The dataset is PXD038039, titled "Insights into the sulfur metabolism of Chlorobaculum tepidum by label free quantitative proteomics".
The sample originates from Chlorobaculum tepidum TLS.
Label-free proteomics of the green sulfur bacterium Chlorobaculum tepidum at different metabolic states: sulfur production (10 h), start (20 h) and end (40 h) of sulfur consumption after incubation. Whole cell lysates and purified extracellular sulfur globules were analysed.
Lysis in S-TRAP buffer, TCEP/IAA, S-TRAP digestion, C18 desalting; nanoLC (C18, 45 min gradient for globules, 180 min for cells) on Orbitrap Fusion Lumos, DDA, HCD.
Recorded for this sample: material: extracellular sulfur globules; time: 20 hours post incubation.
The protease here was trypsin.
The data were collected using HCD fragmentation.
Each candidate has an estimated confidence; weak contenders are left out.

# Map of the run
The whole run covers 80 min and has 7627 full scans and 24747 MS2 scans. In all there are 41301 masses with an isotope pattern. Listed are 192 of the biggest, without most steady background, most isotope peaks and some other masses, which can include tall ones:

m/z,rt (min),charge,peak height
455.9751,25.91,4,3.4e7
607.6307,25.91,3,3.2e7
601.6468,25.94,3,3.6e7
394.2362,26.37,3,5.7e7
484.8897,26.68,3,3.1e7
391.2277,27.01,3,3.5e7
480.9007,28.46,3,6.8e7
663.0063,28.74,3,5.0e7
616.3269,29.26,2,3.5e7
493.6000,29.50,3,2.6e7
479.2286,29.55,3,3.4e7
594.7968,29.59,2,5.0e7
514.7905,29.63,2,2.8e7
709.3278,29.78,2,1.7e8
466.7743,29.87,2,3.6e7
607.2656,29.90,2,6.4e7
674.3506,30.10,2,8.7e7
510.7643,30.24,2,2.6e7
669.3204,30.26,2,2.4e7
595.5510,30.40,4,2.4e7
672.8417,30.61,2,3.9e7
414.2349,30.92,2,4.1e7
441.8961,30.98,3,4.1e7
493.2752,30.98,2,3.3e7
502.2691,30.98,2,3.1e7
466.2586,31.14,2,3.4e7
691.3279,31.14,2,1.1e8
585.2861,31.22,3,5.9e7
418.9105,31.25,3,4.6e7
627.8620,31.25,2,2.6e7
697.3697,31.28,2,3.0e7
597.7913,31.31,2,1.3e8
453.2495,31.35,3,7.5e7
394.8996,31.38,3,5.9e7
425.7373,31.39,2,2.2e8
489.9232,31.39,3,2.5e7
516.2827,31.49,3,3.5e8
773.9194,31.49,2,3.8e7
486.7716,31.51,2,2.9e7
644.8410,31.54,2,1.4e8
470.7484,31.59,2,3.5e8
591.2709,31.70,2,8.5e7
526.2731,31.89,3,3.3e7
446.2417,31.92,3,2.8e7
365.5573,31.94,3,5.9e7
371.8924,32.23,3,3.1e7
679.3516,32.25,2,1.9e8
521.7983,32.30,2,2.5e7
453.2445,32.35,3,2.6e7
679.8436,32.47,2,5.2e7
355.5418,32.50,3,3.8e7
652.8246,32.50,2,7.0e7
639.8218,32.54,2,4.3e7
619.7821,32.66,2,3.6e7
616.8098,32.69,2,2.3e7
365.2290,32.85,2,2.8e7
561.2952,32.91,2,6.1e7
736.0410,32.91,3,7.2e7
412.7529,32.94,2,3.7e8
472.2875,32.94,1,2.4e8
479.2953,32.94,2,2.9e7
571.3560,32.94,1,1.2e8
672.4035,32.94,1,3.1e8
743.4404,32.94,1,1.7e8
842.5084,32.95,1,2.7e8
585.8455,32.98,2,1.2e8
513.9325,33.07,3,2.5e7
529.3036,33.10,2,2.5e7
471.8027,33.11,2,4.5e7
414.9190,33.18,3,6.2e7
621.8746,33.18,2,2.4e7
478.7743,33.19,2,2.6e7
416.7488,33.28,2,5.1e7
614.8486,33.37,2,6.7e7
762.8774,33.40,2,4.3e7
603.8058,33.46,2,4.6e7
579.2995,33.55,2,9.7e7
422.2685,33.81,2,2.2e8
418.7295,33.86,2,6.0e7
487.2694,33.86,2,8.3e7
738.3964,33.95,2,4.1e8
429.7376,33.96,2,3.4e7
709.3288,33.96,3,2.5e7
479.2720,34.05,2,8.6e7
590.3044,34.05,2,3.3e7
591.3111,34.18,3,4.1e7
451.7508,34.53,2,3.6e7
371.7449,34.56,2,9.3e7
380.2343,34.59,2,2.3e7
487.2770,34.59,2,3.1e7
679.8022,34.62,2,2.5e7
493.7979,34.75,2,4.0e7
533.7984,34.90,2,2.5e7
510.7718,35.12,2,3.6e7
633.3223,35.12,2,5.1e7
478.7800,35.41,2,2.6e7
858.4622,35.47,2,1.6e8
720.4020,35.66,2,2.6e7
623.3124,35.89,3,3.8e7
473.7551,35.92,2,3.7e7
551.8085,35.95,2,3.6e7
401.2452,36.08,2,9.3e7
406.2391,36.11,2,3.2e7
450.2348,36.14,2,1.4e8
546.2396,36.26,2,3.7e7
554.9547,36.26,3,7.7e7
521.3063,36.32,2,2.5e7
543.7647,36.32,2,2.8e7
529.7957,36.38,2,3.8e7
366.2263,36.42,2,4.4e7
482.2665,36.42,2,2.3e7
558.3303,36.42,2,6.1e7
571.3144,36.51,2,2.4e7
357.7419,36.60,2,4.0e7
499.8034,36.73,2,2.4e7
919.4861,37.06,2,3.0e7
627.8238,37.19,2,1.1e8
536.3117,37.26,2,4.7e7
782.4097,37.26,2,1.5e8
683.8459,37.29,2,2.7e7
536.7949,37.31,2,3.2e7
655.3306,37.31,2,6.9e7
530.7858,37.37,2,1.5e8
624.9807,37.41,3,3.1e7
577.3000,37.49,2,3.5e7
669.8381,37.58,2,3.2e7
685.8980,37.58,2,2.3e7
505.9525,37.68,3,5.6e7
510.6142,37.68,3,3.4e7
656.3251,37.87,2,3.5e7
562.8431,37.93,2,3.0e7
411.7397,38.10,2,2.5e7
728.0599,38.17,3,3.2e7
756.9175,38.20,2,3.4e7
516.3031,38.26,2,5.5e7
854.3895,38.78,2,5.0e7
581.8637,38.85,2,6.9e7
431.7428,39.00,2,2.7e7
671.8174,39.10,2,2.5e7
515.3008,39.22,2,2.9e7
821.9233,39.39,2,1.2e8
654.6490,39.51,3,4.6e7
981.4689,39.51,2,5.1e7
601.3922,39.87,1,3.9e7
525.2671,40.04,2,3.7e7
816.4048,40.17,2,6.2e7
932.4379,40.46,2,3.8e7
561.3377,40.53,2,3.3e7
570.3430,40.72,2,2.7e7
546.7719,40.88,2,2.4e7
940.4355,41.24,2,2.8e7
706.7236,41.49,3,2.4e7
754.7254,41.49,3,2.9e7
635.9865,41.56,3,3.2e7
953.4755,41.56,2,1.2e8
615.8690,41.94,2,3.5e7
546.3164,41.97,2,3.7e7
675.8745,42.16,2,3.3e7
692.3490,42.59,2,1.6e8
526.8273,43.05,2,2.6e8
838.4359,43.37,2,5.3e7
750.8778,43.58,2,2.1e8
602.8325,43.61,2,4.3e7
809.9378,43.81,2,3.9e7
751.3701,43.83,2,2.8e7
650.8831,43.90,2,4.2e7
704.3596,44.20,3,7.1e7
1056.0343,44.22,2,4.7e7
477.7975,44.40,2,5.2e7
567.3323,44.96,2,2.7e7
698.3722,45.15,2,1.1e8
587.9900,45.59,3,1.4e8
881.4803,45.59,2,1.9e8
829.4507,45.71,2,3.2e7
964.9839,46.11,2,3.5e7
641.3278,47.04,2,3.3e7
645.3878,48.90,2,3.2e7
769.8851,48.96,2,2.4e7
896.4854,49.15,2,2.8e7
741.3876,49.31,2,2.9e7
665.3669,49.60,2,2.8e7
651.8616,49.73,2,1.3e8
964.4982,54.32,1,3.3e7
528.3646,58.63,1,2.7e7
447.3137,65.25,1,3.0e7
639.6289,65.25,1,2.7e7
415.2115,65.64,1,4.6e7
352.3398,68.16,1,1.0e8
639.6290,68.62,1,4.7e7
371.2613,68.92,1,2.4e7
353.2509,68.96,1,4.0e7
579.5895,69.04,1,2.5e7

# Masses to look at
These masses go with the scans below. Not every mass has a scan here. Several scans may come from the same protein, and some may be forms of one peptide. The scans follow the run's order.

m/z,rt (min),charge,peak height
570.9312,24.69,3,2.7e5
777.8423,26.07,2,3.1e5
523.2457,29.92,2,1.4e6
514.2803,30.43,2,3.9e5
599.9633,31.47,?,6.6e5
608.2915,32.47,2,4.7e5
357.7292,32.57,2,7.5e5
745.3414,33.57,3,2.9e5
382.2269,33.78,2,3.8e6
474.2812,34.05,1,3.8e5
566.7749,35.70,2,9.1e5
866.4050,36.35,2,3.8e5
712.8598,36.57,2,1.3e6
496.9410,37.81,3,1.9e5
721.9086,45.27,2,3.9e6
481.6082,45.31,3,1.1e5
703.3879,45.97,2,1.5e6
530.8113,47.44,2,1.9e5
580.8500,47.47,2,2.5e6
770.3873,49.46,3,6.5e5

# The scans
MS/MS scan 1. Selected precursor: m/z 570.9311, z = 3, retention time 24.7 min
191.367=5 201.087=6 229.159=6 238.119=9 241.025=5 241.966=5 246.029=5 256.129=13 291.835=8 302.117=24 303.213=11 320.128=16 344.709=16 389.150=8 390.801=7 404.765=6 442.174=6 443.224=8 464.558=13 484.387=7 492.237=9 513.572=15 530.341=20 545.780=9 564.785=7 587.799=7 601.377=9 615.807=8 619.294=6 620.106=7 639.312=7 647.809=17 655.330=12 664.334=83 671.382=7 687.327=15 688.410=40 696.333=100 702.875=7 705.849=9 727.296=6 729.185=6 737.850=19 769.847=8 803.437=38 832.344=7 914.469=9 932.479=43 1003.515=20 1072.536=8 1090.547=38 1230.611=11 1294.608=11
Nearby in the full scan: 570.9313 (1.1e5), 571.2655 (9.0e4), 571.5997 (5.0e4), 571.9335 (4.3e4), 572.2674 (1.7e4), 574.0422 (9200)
Plausible peptides:
- TAM(ox)PGM(ox)SAEDSANLKR | 99%
From: Lipoprotein, putative (CT0711, Q8KEH8)
Identified fragments: internal-AE 201.087, b(3)-CH4SO 256.129, b(3)-H2O 302.117, y(2) 303.213, b(3) 320.128, y(6)(2+) 344.709, internal-PGM(ox)S 389.150, y(13)(3+) 464.558, y(14)(3+) 513.572, y(4) 530.341, y(10)(2+) 545.780, y(5) 601.377, y(12)-CH4SO(2+) 615.807, y(11)(2+) 619.294, y(12)(2+) 647.809, y(13)-CH4SO(2+) 664.334, y(6)-NH3 671.382, y(13)-H2O(2+) 687.327, y(6) 688.410, y(13)(2+) 696.333, y(14)-CH4SO(2+) 737.850, y(14)(2+) 769.847, y(7) 803.437, y(8)-H2O 914.469, y(8) 932.479, y(9) 1003.515, y(10)-H2O 1072.536, y(10) 1090.547, y(12)-CH4SO 1230.611, y(12) 1294.608

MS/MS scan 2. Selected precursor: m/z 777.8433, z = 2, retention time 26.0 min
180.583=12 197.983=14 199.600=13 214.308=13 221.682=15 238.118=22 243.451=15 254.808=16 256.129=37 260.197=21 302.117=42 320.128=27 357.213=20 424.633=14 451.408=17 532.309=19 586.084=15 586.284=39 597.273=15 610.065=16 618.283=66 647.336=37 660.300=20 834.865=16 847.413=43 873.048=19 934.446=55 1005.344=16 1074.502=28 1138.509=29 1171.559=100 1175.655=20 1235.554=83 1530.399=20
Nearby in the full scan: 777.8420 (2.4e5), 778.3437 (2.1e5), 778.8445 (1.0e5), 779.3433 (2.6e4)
Compared with scan 1, this peptide measures about 156.10 Da lighter. The peaks in common include that scan's b(3). Moved by the same mass: scan 1's y(6) to 532.309 (y(5) here), y(7) to 647.336 (y(6) here), y(9) to 847.413 (y(8) here), y(10) to 934.446 (y(9) here), y(12) to 1138.509 (y(11) here).
Plausible peptides:
- TAM(ox)PGM(ox)SAEDSANLK | 99%
From: Lipoprotein, putative (CT0711, Q8KEH8)
Identified fragments: b(3)-CH4SO 256.129, y(2) 260.197, b(3)-H2O 302.117, b(3) 320.128, y(3)-NH3 357.213, y(5) 532.309, y(12)-CH4SO(2+) 586.284, y(12)(2+) 618.283, y(6) 647.336, y(8) 847.413, y(9) 934.446, y(11)-CH4SO 1074.502, y(11) 1138.509, y(12)-CH4SO 1171.559, y(12) 1235.554

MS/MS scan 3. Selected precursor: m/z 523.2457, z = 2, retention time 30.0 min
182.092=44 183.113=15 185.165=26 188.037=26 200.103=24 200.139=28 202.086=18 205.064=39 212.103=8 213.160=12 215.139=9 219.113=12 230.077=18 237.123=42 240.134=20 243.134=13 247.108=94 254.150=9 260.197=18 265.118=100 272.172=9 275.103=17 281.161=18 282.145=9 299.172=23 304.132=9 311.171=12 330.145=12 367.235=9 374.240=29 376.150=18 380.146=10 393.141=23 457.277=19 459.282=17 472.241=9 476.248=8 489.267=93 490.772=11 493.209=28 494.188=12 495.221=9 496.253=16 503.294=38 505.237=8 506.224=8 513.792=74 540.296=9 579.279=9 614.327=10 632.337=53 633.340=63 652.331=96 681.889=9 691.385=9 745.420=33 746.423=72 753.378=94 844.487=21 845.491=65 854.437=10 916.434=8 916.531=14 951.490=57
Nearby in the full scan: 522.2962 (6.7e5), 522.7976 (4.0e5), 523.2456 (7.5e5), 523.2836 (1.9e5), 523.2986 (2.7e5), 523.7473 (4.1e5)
Plausible peptides:
- EYTYDNLK | 99%
From: Phosphoglucomutase/phosphomannomutase family protein (CT0279, Q8KFP3)
Identified fragments: y(2) 260.197, a(2) 265.118, b(2)-H2O 275.103, y(3) 374.240, b(3)-H2O 376.150, internal-TYD 380.146, internal-YDN 393.141, y(4)-NH3 472.241, y(4) 489.267, internal-TYDN 494.188, internal-YDNL 506.224, y(5) 652.331, y(6) 753.378, y(7) 916.434
Another precursor seems to contribute: QAVIESAAVR [z=2] - b(2) 200.103, b(3) 299.172, y(5) 503.294, y(6) 632.337, y(7) 745.420, y(8) 844.487

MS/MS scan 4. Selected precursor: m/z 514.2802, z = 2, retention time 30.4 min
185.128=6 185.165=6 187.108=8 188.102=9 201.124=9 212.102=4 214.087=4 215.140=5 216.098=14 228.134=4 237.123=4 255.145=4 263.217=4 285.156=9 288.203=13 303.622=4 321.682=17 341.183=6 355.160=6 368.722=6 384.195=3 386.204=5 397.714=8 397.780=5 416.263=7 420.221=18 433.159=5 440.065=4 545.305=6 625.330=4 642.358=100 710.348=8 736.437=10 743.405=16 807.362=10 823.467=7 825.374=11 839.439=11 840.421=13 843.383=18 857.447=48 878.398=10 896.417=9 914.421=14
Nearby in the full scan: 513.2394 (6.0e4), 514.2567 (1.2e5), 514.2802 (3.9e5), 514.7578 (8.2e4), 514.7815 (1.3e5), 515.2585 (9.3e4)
Plausible peptides:
- GINTPEQLR | 99%
From: UDP-N-acetylglucosamine pyrophosphorylase, putative (CT0251, Q8KFS1)
Identified fragments: internal-NT-CO 188.102, internal-NT 216.098, internal-IN 228.134, b(3) 285.156, y(2) 288.203, y(5)(2+) 321.682, internal-PEQ 355.160, b(4) 386.204, y(3) 416.263, y(7)-H2O(2+) 420.221, y(4) 545.305, y(5)-NH3 625.330, y(5) 642.358, y(6) 743.405, y(7)-H2O 839.439, y(7)-NH3 840.421, y(7) 857.447

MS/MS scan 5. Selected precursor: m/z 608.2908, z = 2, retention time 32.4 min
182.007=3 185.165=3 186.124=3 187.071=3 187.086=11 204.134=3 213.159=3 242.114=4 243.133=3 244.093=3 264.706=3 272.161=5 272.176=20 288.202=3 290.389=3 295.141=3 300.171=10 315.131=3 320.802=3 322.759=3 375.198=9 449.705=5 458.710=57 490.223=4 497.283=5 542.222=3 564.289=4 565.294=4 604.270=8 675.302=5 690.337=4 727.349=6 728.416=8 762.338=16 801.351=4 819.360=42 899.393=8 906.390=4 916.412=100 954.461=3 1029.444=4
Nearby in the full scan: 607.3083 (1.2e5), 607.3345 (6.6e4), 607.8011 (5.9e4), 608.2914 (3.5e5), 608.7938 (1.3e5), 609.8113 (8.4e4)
Plausible peptides:
- LWPGSANDAER | 99%
From: Lipoprotein, putative (CT0711, Q8KEH8)
Identified fragments: internal-DA 187.071, internal-PGS 242.114, a(2) 272.176, b(2) 300.171, y(3) 375.198, y(9)-H2O(2+) 449.705, y(9)(2+) 458.710, y(4) 490.223, internal-PGSAND 542.222, y(5) 604.270, y(6) 675.302, y(7) 762.338, y(8)-H2O 801.351, y(8) 819.360, y(9)-NH3 899.393, y(9) 916.412

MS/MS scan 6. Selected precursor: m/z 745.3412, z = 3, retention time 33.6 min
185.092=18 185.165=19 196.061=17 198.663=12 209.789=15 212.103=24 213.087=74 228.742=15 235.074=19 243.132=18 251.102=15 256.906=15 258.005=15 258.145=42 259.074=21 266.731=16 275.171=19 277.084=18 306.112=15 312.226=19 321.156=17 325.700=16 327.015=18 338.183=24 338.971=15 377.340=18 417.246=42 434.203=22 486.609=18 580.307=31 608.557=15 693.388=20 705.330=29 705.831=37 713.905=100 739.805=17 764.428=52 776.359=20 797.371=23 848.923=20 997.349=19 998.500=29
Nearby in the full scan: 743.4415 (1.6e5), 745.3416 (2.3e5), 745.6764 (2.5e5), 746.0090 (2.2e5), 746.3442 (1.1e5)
Plausible peptides:
- EM(ox)KLDNNPDYSM(ox)ALYAAQK | 90%
From: Lipoprotein, putative (CT0711, Q8KEH8)
Identified fragments: b(2)-CH4SO 213.087, y(2)-NH3 258.145, b(2)-H2O 259.074, y(2) 275.171, b(2) 277.084, internal-SM(ox)A 306.112, y(4) 417.246, internal-YAAQ 434.203, y(5) 580.307, y(6) 693.388, y(7) 764.428, b(7)-CH4SO 797.371, y(9) 998.500

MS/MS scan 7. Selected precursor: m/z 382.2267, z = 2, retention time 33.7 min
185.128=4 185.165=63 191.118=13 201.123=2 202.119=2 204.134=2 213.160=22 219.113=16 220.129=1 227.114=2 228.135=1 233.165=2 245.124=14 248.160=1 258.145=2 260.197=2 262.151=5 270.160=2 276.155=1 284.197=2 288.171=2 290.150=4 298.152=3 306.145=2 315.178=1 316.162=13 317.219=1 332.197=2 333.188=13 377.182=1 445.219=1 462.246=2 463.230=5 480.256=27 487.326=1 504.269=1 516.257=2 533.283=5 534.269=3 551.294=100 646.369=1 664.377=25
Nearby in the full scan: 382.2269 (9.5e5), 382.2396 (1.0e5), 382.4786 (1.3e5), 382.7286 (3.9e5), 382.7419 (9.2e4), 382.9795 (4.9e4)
Plausible peptides:
- VLAFASR | 99%
From: Phosphoglucomutase/phosphomannomutase family protein (CT0279, Q8KFP3)
Identified fragments: internal-LA 185.128, a(2) 185.165, internal-AF-CO 191.118, b(2) 213.160, internal-AF 219.113, y(2)-NH3 245.124, y(2) 262.151, b(3) 284.197, internal-AFA 290.150, internal-FAS 306.145, y(3)-H2O 315.178, y(3)-NH3 316.162, internal-LAF 332.197, y(3) 333.188, internal-AFAS 377.182, y(4)-H2O 462.246, y(4)-NH3 463.230, y(4) 480.256, y(5)-H2O 533.283, y(5)-NH3 534.269, y(5) 551.294, y(6)-H2O 646.369, y(6) 664.377

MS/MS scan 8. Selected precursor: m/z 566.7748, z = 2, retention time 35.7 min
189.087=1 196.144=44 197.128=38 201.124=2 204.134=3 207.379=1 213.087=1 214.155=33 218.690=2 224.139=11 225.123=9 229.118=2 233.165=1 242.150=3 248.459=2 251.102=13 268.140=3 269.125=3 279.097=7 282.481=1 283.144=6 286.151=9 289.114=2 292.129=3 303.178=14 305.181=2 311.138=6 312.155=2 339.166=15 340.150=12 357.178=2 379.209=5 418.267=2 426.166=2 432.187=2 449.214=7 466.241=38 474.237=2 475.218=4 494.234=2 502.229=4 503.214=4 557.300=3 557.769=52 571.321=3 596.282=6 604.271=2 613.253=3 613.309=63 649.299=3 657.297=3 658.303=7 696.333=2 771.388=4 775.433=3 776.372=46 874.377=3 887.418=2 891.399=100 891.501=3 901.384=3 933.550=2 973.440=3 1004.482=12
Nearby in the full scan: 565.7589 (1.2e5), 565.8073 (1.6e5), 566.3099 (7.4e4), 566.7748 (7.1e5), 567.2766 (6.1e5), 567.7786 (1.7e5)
Plausible peptides:
- QIDYFYQR | 99%
From: Lipoprotein, putative (CT0711, Q8KEH8)
Identified fragments: internal-ID-CO 201.124, a(2) 214.155, b(2)-H2O 224.139, b(2)-NH3 225.123, internal-ID 229.118, b(2) 242.150, internal-DY-CO 251.102, internal-DY 279.097, internal-YF-CO 283.144, y(2)-NH3 286.151, internal-YQ 292.129, y(2) 303.178, internal-YF 311.138, b(3)-H2O 339.166, b(3)-NH3 340.150, b(3) 357.178, internal-DYF 426.166, y(3)-NH3 449.214, y(3) 466.241, y(7)-NH3(2+) 494.234, b(4)-H2O 502.229, b(4)-NH3 503.214, p-H2O(2+) 557.769, y(4)-NH3 596.282, y(4) 613.309, b(5)-H2O 649.299, y(5) 776.372, y(6)-NH3 874.377, y(6) 891.399, y(7) 1004.482

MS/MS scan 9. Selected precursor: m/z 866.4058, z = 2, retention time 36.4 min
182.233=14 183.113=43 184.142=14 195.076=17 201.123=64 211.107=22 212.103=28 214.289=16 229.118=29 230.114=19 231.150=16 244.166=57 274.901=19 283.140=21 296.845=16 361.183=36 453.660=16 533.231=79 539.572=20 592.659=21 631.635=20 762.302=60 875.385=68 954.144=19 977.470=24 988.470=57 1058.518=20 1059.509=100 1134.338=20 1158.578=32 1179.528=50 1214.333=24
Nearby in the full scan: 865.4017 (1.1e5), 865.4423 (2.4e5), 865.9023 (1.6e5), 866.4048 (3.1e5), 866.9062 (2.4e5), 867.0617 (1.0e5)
Plausible peptides:
- EVETDVAIINDGDADR | 99%
From: Phosphoglucomutase/phosphomannomutase family protein (CT0279, Q8KFP3)
Identified fragments: a(2) 201.123, b(2)-H2O 211.107, b(2) 229.118, y(3) 361.183, y(5) 533.231, y(7) 762.302, y(8) 875.385, y(9) 988.470, y(10) 1059.509, y(11) 1158.578

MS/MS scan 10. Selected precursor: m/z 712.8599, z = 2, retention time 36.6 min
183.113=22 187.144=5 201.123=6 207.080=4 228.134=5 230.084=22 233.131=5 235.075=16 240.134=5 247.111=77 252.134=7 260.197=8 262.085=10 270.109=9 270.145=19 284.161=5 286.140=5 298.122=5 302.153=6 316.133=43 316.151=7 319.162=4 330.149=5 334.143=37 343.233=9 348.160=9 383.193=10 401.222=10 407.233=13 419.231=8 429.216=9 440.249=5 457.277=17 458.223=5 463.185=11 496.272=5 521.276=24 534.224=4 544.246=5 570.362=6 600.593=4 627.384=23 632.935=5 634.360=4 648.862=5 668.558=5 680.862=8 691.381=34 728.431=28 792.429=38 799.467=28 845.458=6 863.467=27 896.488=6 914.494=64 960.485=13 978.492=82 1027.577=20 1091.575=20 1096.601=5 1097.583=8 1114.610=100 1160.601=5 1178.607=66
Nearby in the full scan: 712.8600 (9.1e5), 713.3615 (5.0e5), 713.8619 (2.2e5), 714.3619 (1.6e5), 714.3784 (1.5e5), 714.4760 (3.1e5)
Plausible peptides:
- VM(ox)SIDATGLNM(ox)LK | 99%
From: Sulfate transporter family protein (CT0714, Q8KEH5)
Identified fragments: b(2)-CH4SO 183.113, internal-SI 201.123, internal-M(ox)S-CO 207.080, internal-LN 228.134, internal-M(ox)S 235.075, b(2) 247.111, y(2) 260.197, internal-NM(ox) 262.085, b(3)-CH4SO 270.145, b(3)-H2O 316.133, internal-SID 316.151, internal-M(ox)SI-H2O 330.149, b(3) 334.143, y(3)-CH4SO 343.233, internal-M(ox)SI 348.160, y(3) 407.233, b(4)-H2O 429.216, y(4)-CH4SO 457.277, internal-M(ox)SID 463.185, y(4) 521.276, b(5)-H2O 544.246, y(5)-CH4SO 570.362, y(6)-CH4SO 627.384, y(5) 634.360, p-CH4SO(2+) 680.862, y(6) 691.381, y(7)-CH4SO 728.431, y(7) 792.429, y(8)-CH4SO 799.467, y(8)-H2O 845.458, y(8) 863.467, y(9)-CH4SO 914.494, y(9)-H2O 960.485, y(9) 978.492, y(10)-CH4SO 1027.577, y(10) 1091.575, y(11)-CH4SO 1114.610, y(11)-H2O 1160.601, y(11) 1178.607

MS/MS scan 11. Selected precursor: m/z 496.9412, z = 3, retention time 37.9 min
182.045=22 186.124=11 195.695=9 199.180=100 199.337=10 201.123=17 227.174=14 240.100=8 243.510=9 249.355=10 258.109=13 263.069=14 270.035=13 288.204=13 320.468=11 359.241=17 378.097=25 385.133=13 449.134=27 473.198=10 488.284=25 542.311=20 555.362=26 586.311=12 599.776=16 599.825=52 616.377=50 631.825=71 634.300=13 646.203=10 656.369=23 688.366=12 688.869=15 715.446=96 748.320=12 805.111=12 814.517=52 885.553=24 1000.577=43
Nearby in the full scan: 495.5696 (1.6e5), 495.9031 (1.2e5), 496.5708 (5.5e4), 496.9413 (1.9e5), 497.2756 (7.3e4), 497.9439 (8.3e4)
Plausible peptides:
- LIDM(ox)DAVVKEALR | 99%
From: ATP-dependent protease ATPase subunit HslU (hslU, Q8KD63)
Identified fragments: a(2) 199.180, b(2) 227.174, internal-DM(ox) 263.069, y(2) 288.204, y(3) 359.241, internal-DM(ox)D 378.097, internal-DM(ox)DA 449.134, y(4) 488.284, y(11)-CH4SO(2+) 599.825, y(5) 616.377, y(11)(2+) 631.825, y(12)-CH4SO(2+) 656.369, y(12)(2+) 688.366, y(12)(2+) M+1 688.869, y(6) 715.446, y(7) 814.517, y(8) 885.553, y(9) 1000.577

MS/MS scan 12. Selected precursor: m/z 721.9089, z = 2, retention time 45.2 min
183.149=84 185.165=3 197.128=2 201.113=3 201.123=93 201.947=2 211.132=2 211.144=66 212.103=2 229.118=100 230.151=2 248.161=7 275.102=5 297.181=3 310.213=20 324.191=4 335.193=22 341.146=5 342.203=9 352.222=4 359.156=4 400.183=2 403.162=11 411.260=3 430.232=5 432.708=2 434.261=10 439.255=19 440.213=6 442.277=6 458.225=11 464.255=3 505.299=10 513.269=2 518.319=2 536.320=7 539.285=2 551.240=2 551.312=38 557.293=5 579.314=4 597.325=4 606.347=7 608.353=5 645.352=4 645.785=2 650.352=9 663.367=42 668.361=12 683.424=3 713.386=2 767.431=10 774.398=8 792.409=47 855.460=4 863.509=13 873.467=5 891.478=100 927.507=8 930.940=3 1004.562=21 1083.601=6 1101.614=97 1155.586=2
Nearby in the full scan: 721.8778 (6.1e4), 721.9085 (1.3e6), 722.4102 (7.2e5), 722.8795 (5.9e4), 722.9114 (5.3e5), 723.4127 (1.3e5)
Plausible peptides:
- DLLPIVEGTAVSTK | 99%
From: ATP-dependent protease ATPase subunit HslU (hslU, Q8KD63)
Identified fragments: internal-LP-CO 183.149, a(2) 201.123, internal-LP 211.144, b(2) 229.118, y(2)-H2O 230.151, y(2) 248.161, internal-PIV 310.213, b(3)-H2O 324.191, y(3) 335.193, b(3) 342.203, internal-EGTA 359.156, a(4) 411.260, y(4) 434.261, b(4) 439.255, y(5) 505.299, y(11)(2+) 551.312, internal-PIVEGT 597.325, y(6) 606.347, y(7)-H2O 645.352, y(7) 663.367, y(8)-H2O 774.398, y(8) 792.409, y(9)-H2O 873.467, y(9) 891.478, y(10) 1004.562, y(11)-H2O 1083.601, y(11) 1101.614

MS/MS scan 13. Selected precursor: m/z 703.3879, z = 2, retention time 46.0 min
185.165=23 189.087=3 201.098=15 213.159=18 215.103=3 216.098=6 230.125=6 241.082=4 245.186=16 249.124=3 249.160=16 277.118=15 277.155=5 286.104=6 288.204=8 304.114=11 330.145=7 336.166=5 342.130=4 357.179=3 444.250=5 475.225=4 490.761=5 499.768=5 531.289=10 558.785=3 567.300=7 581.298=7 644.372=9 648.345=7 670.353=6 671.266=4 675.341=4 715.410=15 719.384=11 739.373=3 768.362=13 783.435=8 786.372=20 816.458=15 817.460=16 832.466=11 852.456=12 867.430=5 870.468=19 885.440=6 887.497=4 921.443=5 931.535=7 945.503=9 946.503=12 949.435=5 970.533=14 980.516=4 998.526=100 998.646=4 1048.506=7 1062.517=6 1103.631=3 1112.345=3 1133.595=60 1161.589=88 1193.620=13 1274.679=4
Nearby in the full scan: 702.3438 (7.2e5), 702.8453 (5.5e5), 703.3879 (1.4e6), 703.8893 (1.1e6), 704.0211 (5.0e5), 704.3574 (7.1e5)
Plausible peptides:
- LVADRDLSQYIL | 99%
From: ATP-dependent protease ATPase subunit HslU (hslU, Q8KD63)
Identified fragments: a(2) 185.165, b(2) 213.159, internal-SQ 216.098, y(2) 245.186, internal-YI-CO 249.160, internal-YI 277.155, b(9)-H2O(2+) 490.761, b(9)(2+) 499.768, b(10)(2+) 581.298, b(6) 670.353, b(7) 783.435, b(8)-H2O 852.456, b(8) 870.468, a(9) 970.533, b(9)-H2O 980.516, b(9) 998.526, a(10) 1133.595, b(10) 1161.589, y(10) 1193.620, b(11) 1274.679

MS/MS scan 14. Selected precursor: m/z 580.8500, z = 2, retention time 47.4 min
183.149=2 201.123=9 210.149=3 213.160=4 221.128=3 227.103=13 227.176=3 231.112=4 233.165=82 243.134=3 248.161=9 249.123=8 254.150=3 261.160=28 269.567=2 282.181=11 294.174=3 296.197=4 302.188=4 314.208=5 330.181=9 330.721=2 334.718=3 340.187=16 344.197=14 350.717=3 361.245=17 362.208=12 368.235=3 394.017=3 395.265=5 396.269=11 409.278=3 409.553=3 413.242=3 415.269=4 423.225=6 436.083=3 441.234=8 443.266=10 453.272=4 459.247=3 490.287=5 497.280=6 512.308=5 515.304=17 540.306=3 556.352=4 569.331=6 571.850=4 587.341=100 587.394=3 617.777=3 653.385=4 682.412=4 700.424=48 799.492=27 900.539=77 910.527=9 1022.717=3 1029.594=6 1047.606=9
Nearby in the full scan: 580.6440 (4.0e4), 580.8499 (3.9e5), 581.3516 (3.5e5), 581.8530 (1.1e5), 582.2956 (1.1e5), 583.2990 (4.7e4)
Plausible peptides:
- LFTVLPELTK | 99%
From: Sulfate transporter family protein (CT0714, Q8KEH5)
Identified fragments: internal-TV 201.123, internal-VL 213.160, internal-FT-CO 221.128, internal-PE 227.103, internal-FT-H2O 231.112, a(2) 233.165, internal-EL 243.134, y(2) 248.161, internal-FT 249.123, b(2) 261.160, y(5)(2+) 294.174, internal-TVL-H2O 296.197, internal-TVL 314.208, internal-LPE 340.187, b(3)-H2O 344.197, y(6)(2+) 350.717, y(3) 361.245, b(3) 362.208, internal-PELT 441.234, b(4)-H2O 443.266, internal-LPEL 453.272, y(4) 490.287, y(9)-H2O(2+) 515.304, b(5)-H2O 556.352, y(5)-H2O 569.331, p-H2O(2+) 571.850, y(5) 587.341, y(6)-H2O 682.412, y(6) 700.424, y(7) 799.492, y(8) 900.539, y(9)-H2O 1029.594, y(9) 1047.606

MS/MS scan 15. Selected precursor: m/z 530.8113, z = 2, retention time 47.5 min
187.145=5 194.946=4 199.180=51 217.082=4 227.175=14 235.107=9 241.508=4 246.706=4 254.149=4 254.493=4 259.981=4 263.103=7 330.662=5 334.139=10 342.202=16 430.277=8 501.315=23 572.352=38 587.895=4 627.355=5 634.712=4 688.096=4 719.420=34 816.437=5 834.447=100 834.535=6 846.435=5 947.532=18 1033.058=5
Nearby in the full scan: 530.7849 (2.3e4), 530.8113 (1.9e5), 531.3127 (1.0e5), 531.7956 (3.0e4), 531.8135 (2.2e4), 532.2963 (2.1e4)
Plausible peptides:
- LLDFAAALAR | 99%
From: Calcineurin-like phosphoesterase domain-containing protein (CT1989, Q8KB09)
Identified fragments: a(2) 199.180, b(2) 227.175, internal-DF-CO 235.107, internal-DF 263.103, internal-DFA 334.139, b(3) 342.202, y(4) 430.277, y(5) 501.315, y(6) 572.352, y(7) 719.420, y(8)-H2O 816.437, y(8) 834.447, y(9) 947.532

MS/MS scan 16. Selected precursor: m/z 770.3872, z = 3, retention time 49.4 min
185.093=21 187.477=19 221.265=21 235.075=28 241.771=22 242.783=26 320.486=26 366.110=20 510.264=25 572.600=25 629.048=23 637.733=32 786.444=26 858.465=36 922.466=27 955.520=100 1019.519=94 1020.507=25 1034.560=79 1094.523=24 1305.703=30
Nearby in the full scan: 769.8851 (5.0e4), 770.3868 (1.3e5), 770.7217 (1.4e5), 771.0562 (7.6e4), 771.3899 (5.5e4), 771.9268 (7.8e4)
Plausible peptides:
- FGDISASIPAPSFPSLDM(ox)ATIR | 60%
From: Sulfate transporter family protein (CT0714, Q8KEH5), if the peptide is right
Identified fragments: y(9)(2+) 510.264, y(8)-CH4SO 858.465, y(8) 922.466, y(9)-CH4SO 955.520, y(9) 1019.519

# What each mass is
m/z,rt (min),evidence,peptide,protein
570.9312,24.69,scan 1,TAM(ox)PGM(ox)SAEDSANLKR,"Lipoprotein, putative (Q8KEH8)"
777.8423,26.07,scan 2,TAM(ox)PGM(ox)SAEDSANLK,"Lipoprotein, putative (Q8KEH8)"
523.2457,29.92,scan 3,EYTYDNLK,Phosphoglucomutase/phosphomannomutase family protein (Q8KFP3)
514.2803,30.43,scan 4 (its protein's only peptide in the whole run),GINTPEQLR,"UDP-N-acetylglucosamine pyrophosphorylase, putative (Q8KFS1) (rests on one peptide)"
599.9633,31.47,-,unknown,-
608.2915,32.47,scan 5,LWPGSANDAER,"Lipoprotein, putative (Q8KEH8)"
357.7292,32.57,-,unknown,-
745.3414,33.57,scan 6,EM(ox)KLDNNPDYSM(ox)ALYAAQK,"Lipoprotein, putative (Q8KEH8)"
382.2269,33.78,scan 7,VLAFASR,Phosphoglucomutase/phosphomannomutase family protein (Q8KFP3)
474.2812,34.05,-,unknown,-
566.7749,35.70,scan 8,QIDYFYQR,"Lipoprotein, putative (Q8KEH8)"
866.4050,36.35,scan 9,EVETDVAIINDGDADR,Phosphoglucomutase/phosphomannomutase family protein (Q8KFP3)
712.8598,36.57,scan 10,VM(ox)SIDATGLNM(ox)LK,Sulfate transporter family protein (Q8KEH5)
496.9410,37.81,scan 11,LIDM(ox)DAVVKEALR,hslU
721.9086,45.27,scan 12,DLLPIVEGTAVSTK,hslU
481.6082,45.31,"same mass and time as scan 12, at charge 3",DLLPIVEGTAVSTK,hslU
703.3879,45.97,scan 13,LVADRDLSQYIL,hslU
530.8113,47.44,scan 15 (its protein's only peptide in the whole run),LLDFAAALAR,Calcineurin-like phosphoesterase domain-containing protein (Q8KB09) (rests on one peptide)
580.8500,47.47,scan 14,LFTVLPELTK,Sulfate transporter family protein (Q8KEH5)
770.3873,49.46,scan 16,FGDISASIPAPSFPSLDM(ox)ATIR (uncertain),"Sulfate transporter family protein (Q8KEH5), if the peptide is right"

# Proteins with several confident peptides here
- Scans 1, 2, 5, 6 and 8: 5 peptides of Lipoprotein, putative (CT0711, Q8KEH8). These scans cover residues 44-67, 85-103 and 339-349 of its 450 residues.
- Scans 3, 7 and 9: 3 peptides of Phosphoglucomutase/phosphomannomutase family protein (CT0279, Q8KFP3). These scans cover residues 17-24, 232-247 and 452-458 of its 460 residues.
- Scans 10 and 14: 2 peptides of Sulfate transporter family protein (CT0714, Q8KEH5). These scans cover residues 44-53 and 519-531 of its 618 residues. Scan 16 may belong here too.
- Scans 11, 12 and 13: 3 peptides of ATP-dependent protease ATPase subunit HslU (hslU, Q8KD63). These scans cover residues 273-285, 323-336 and 480-491 of its 491 residues.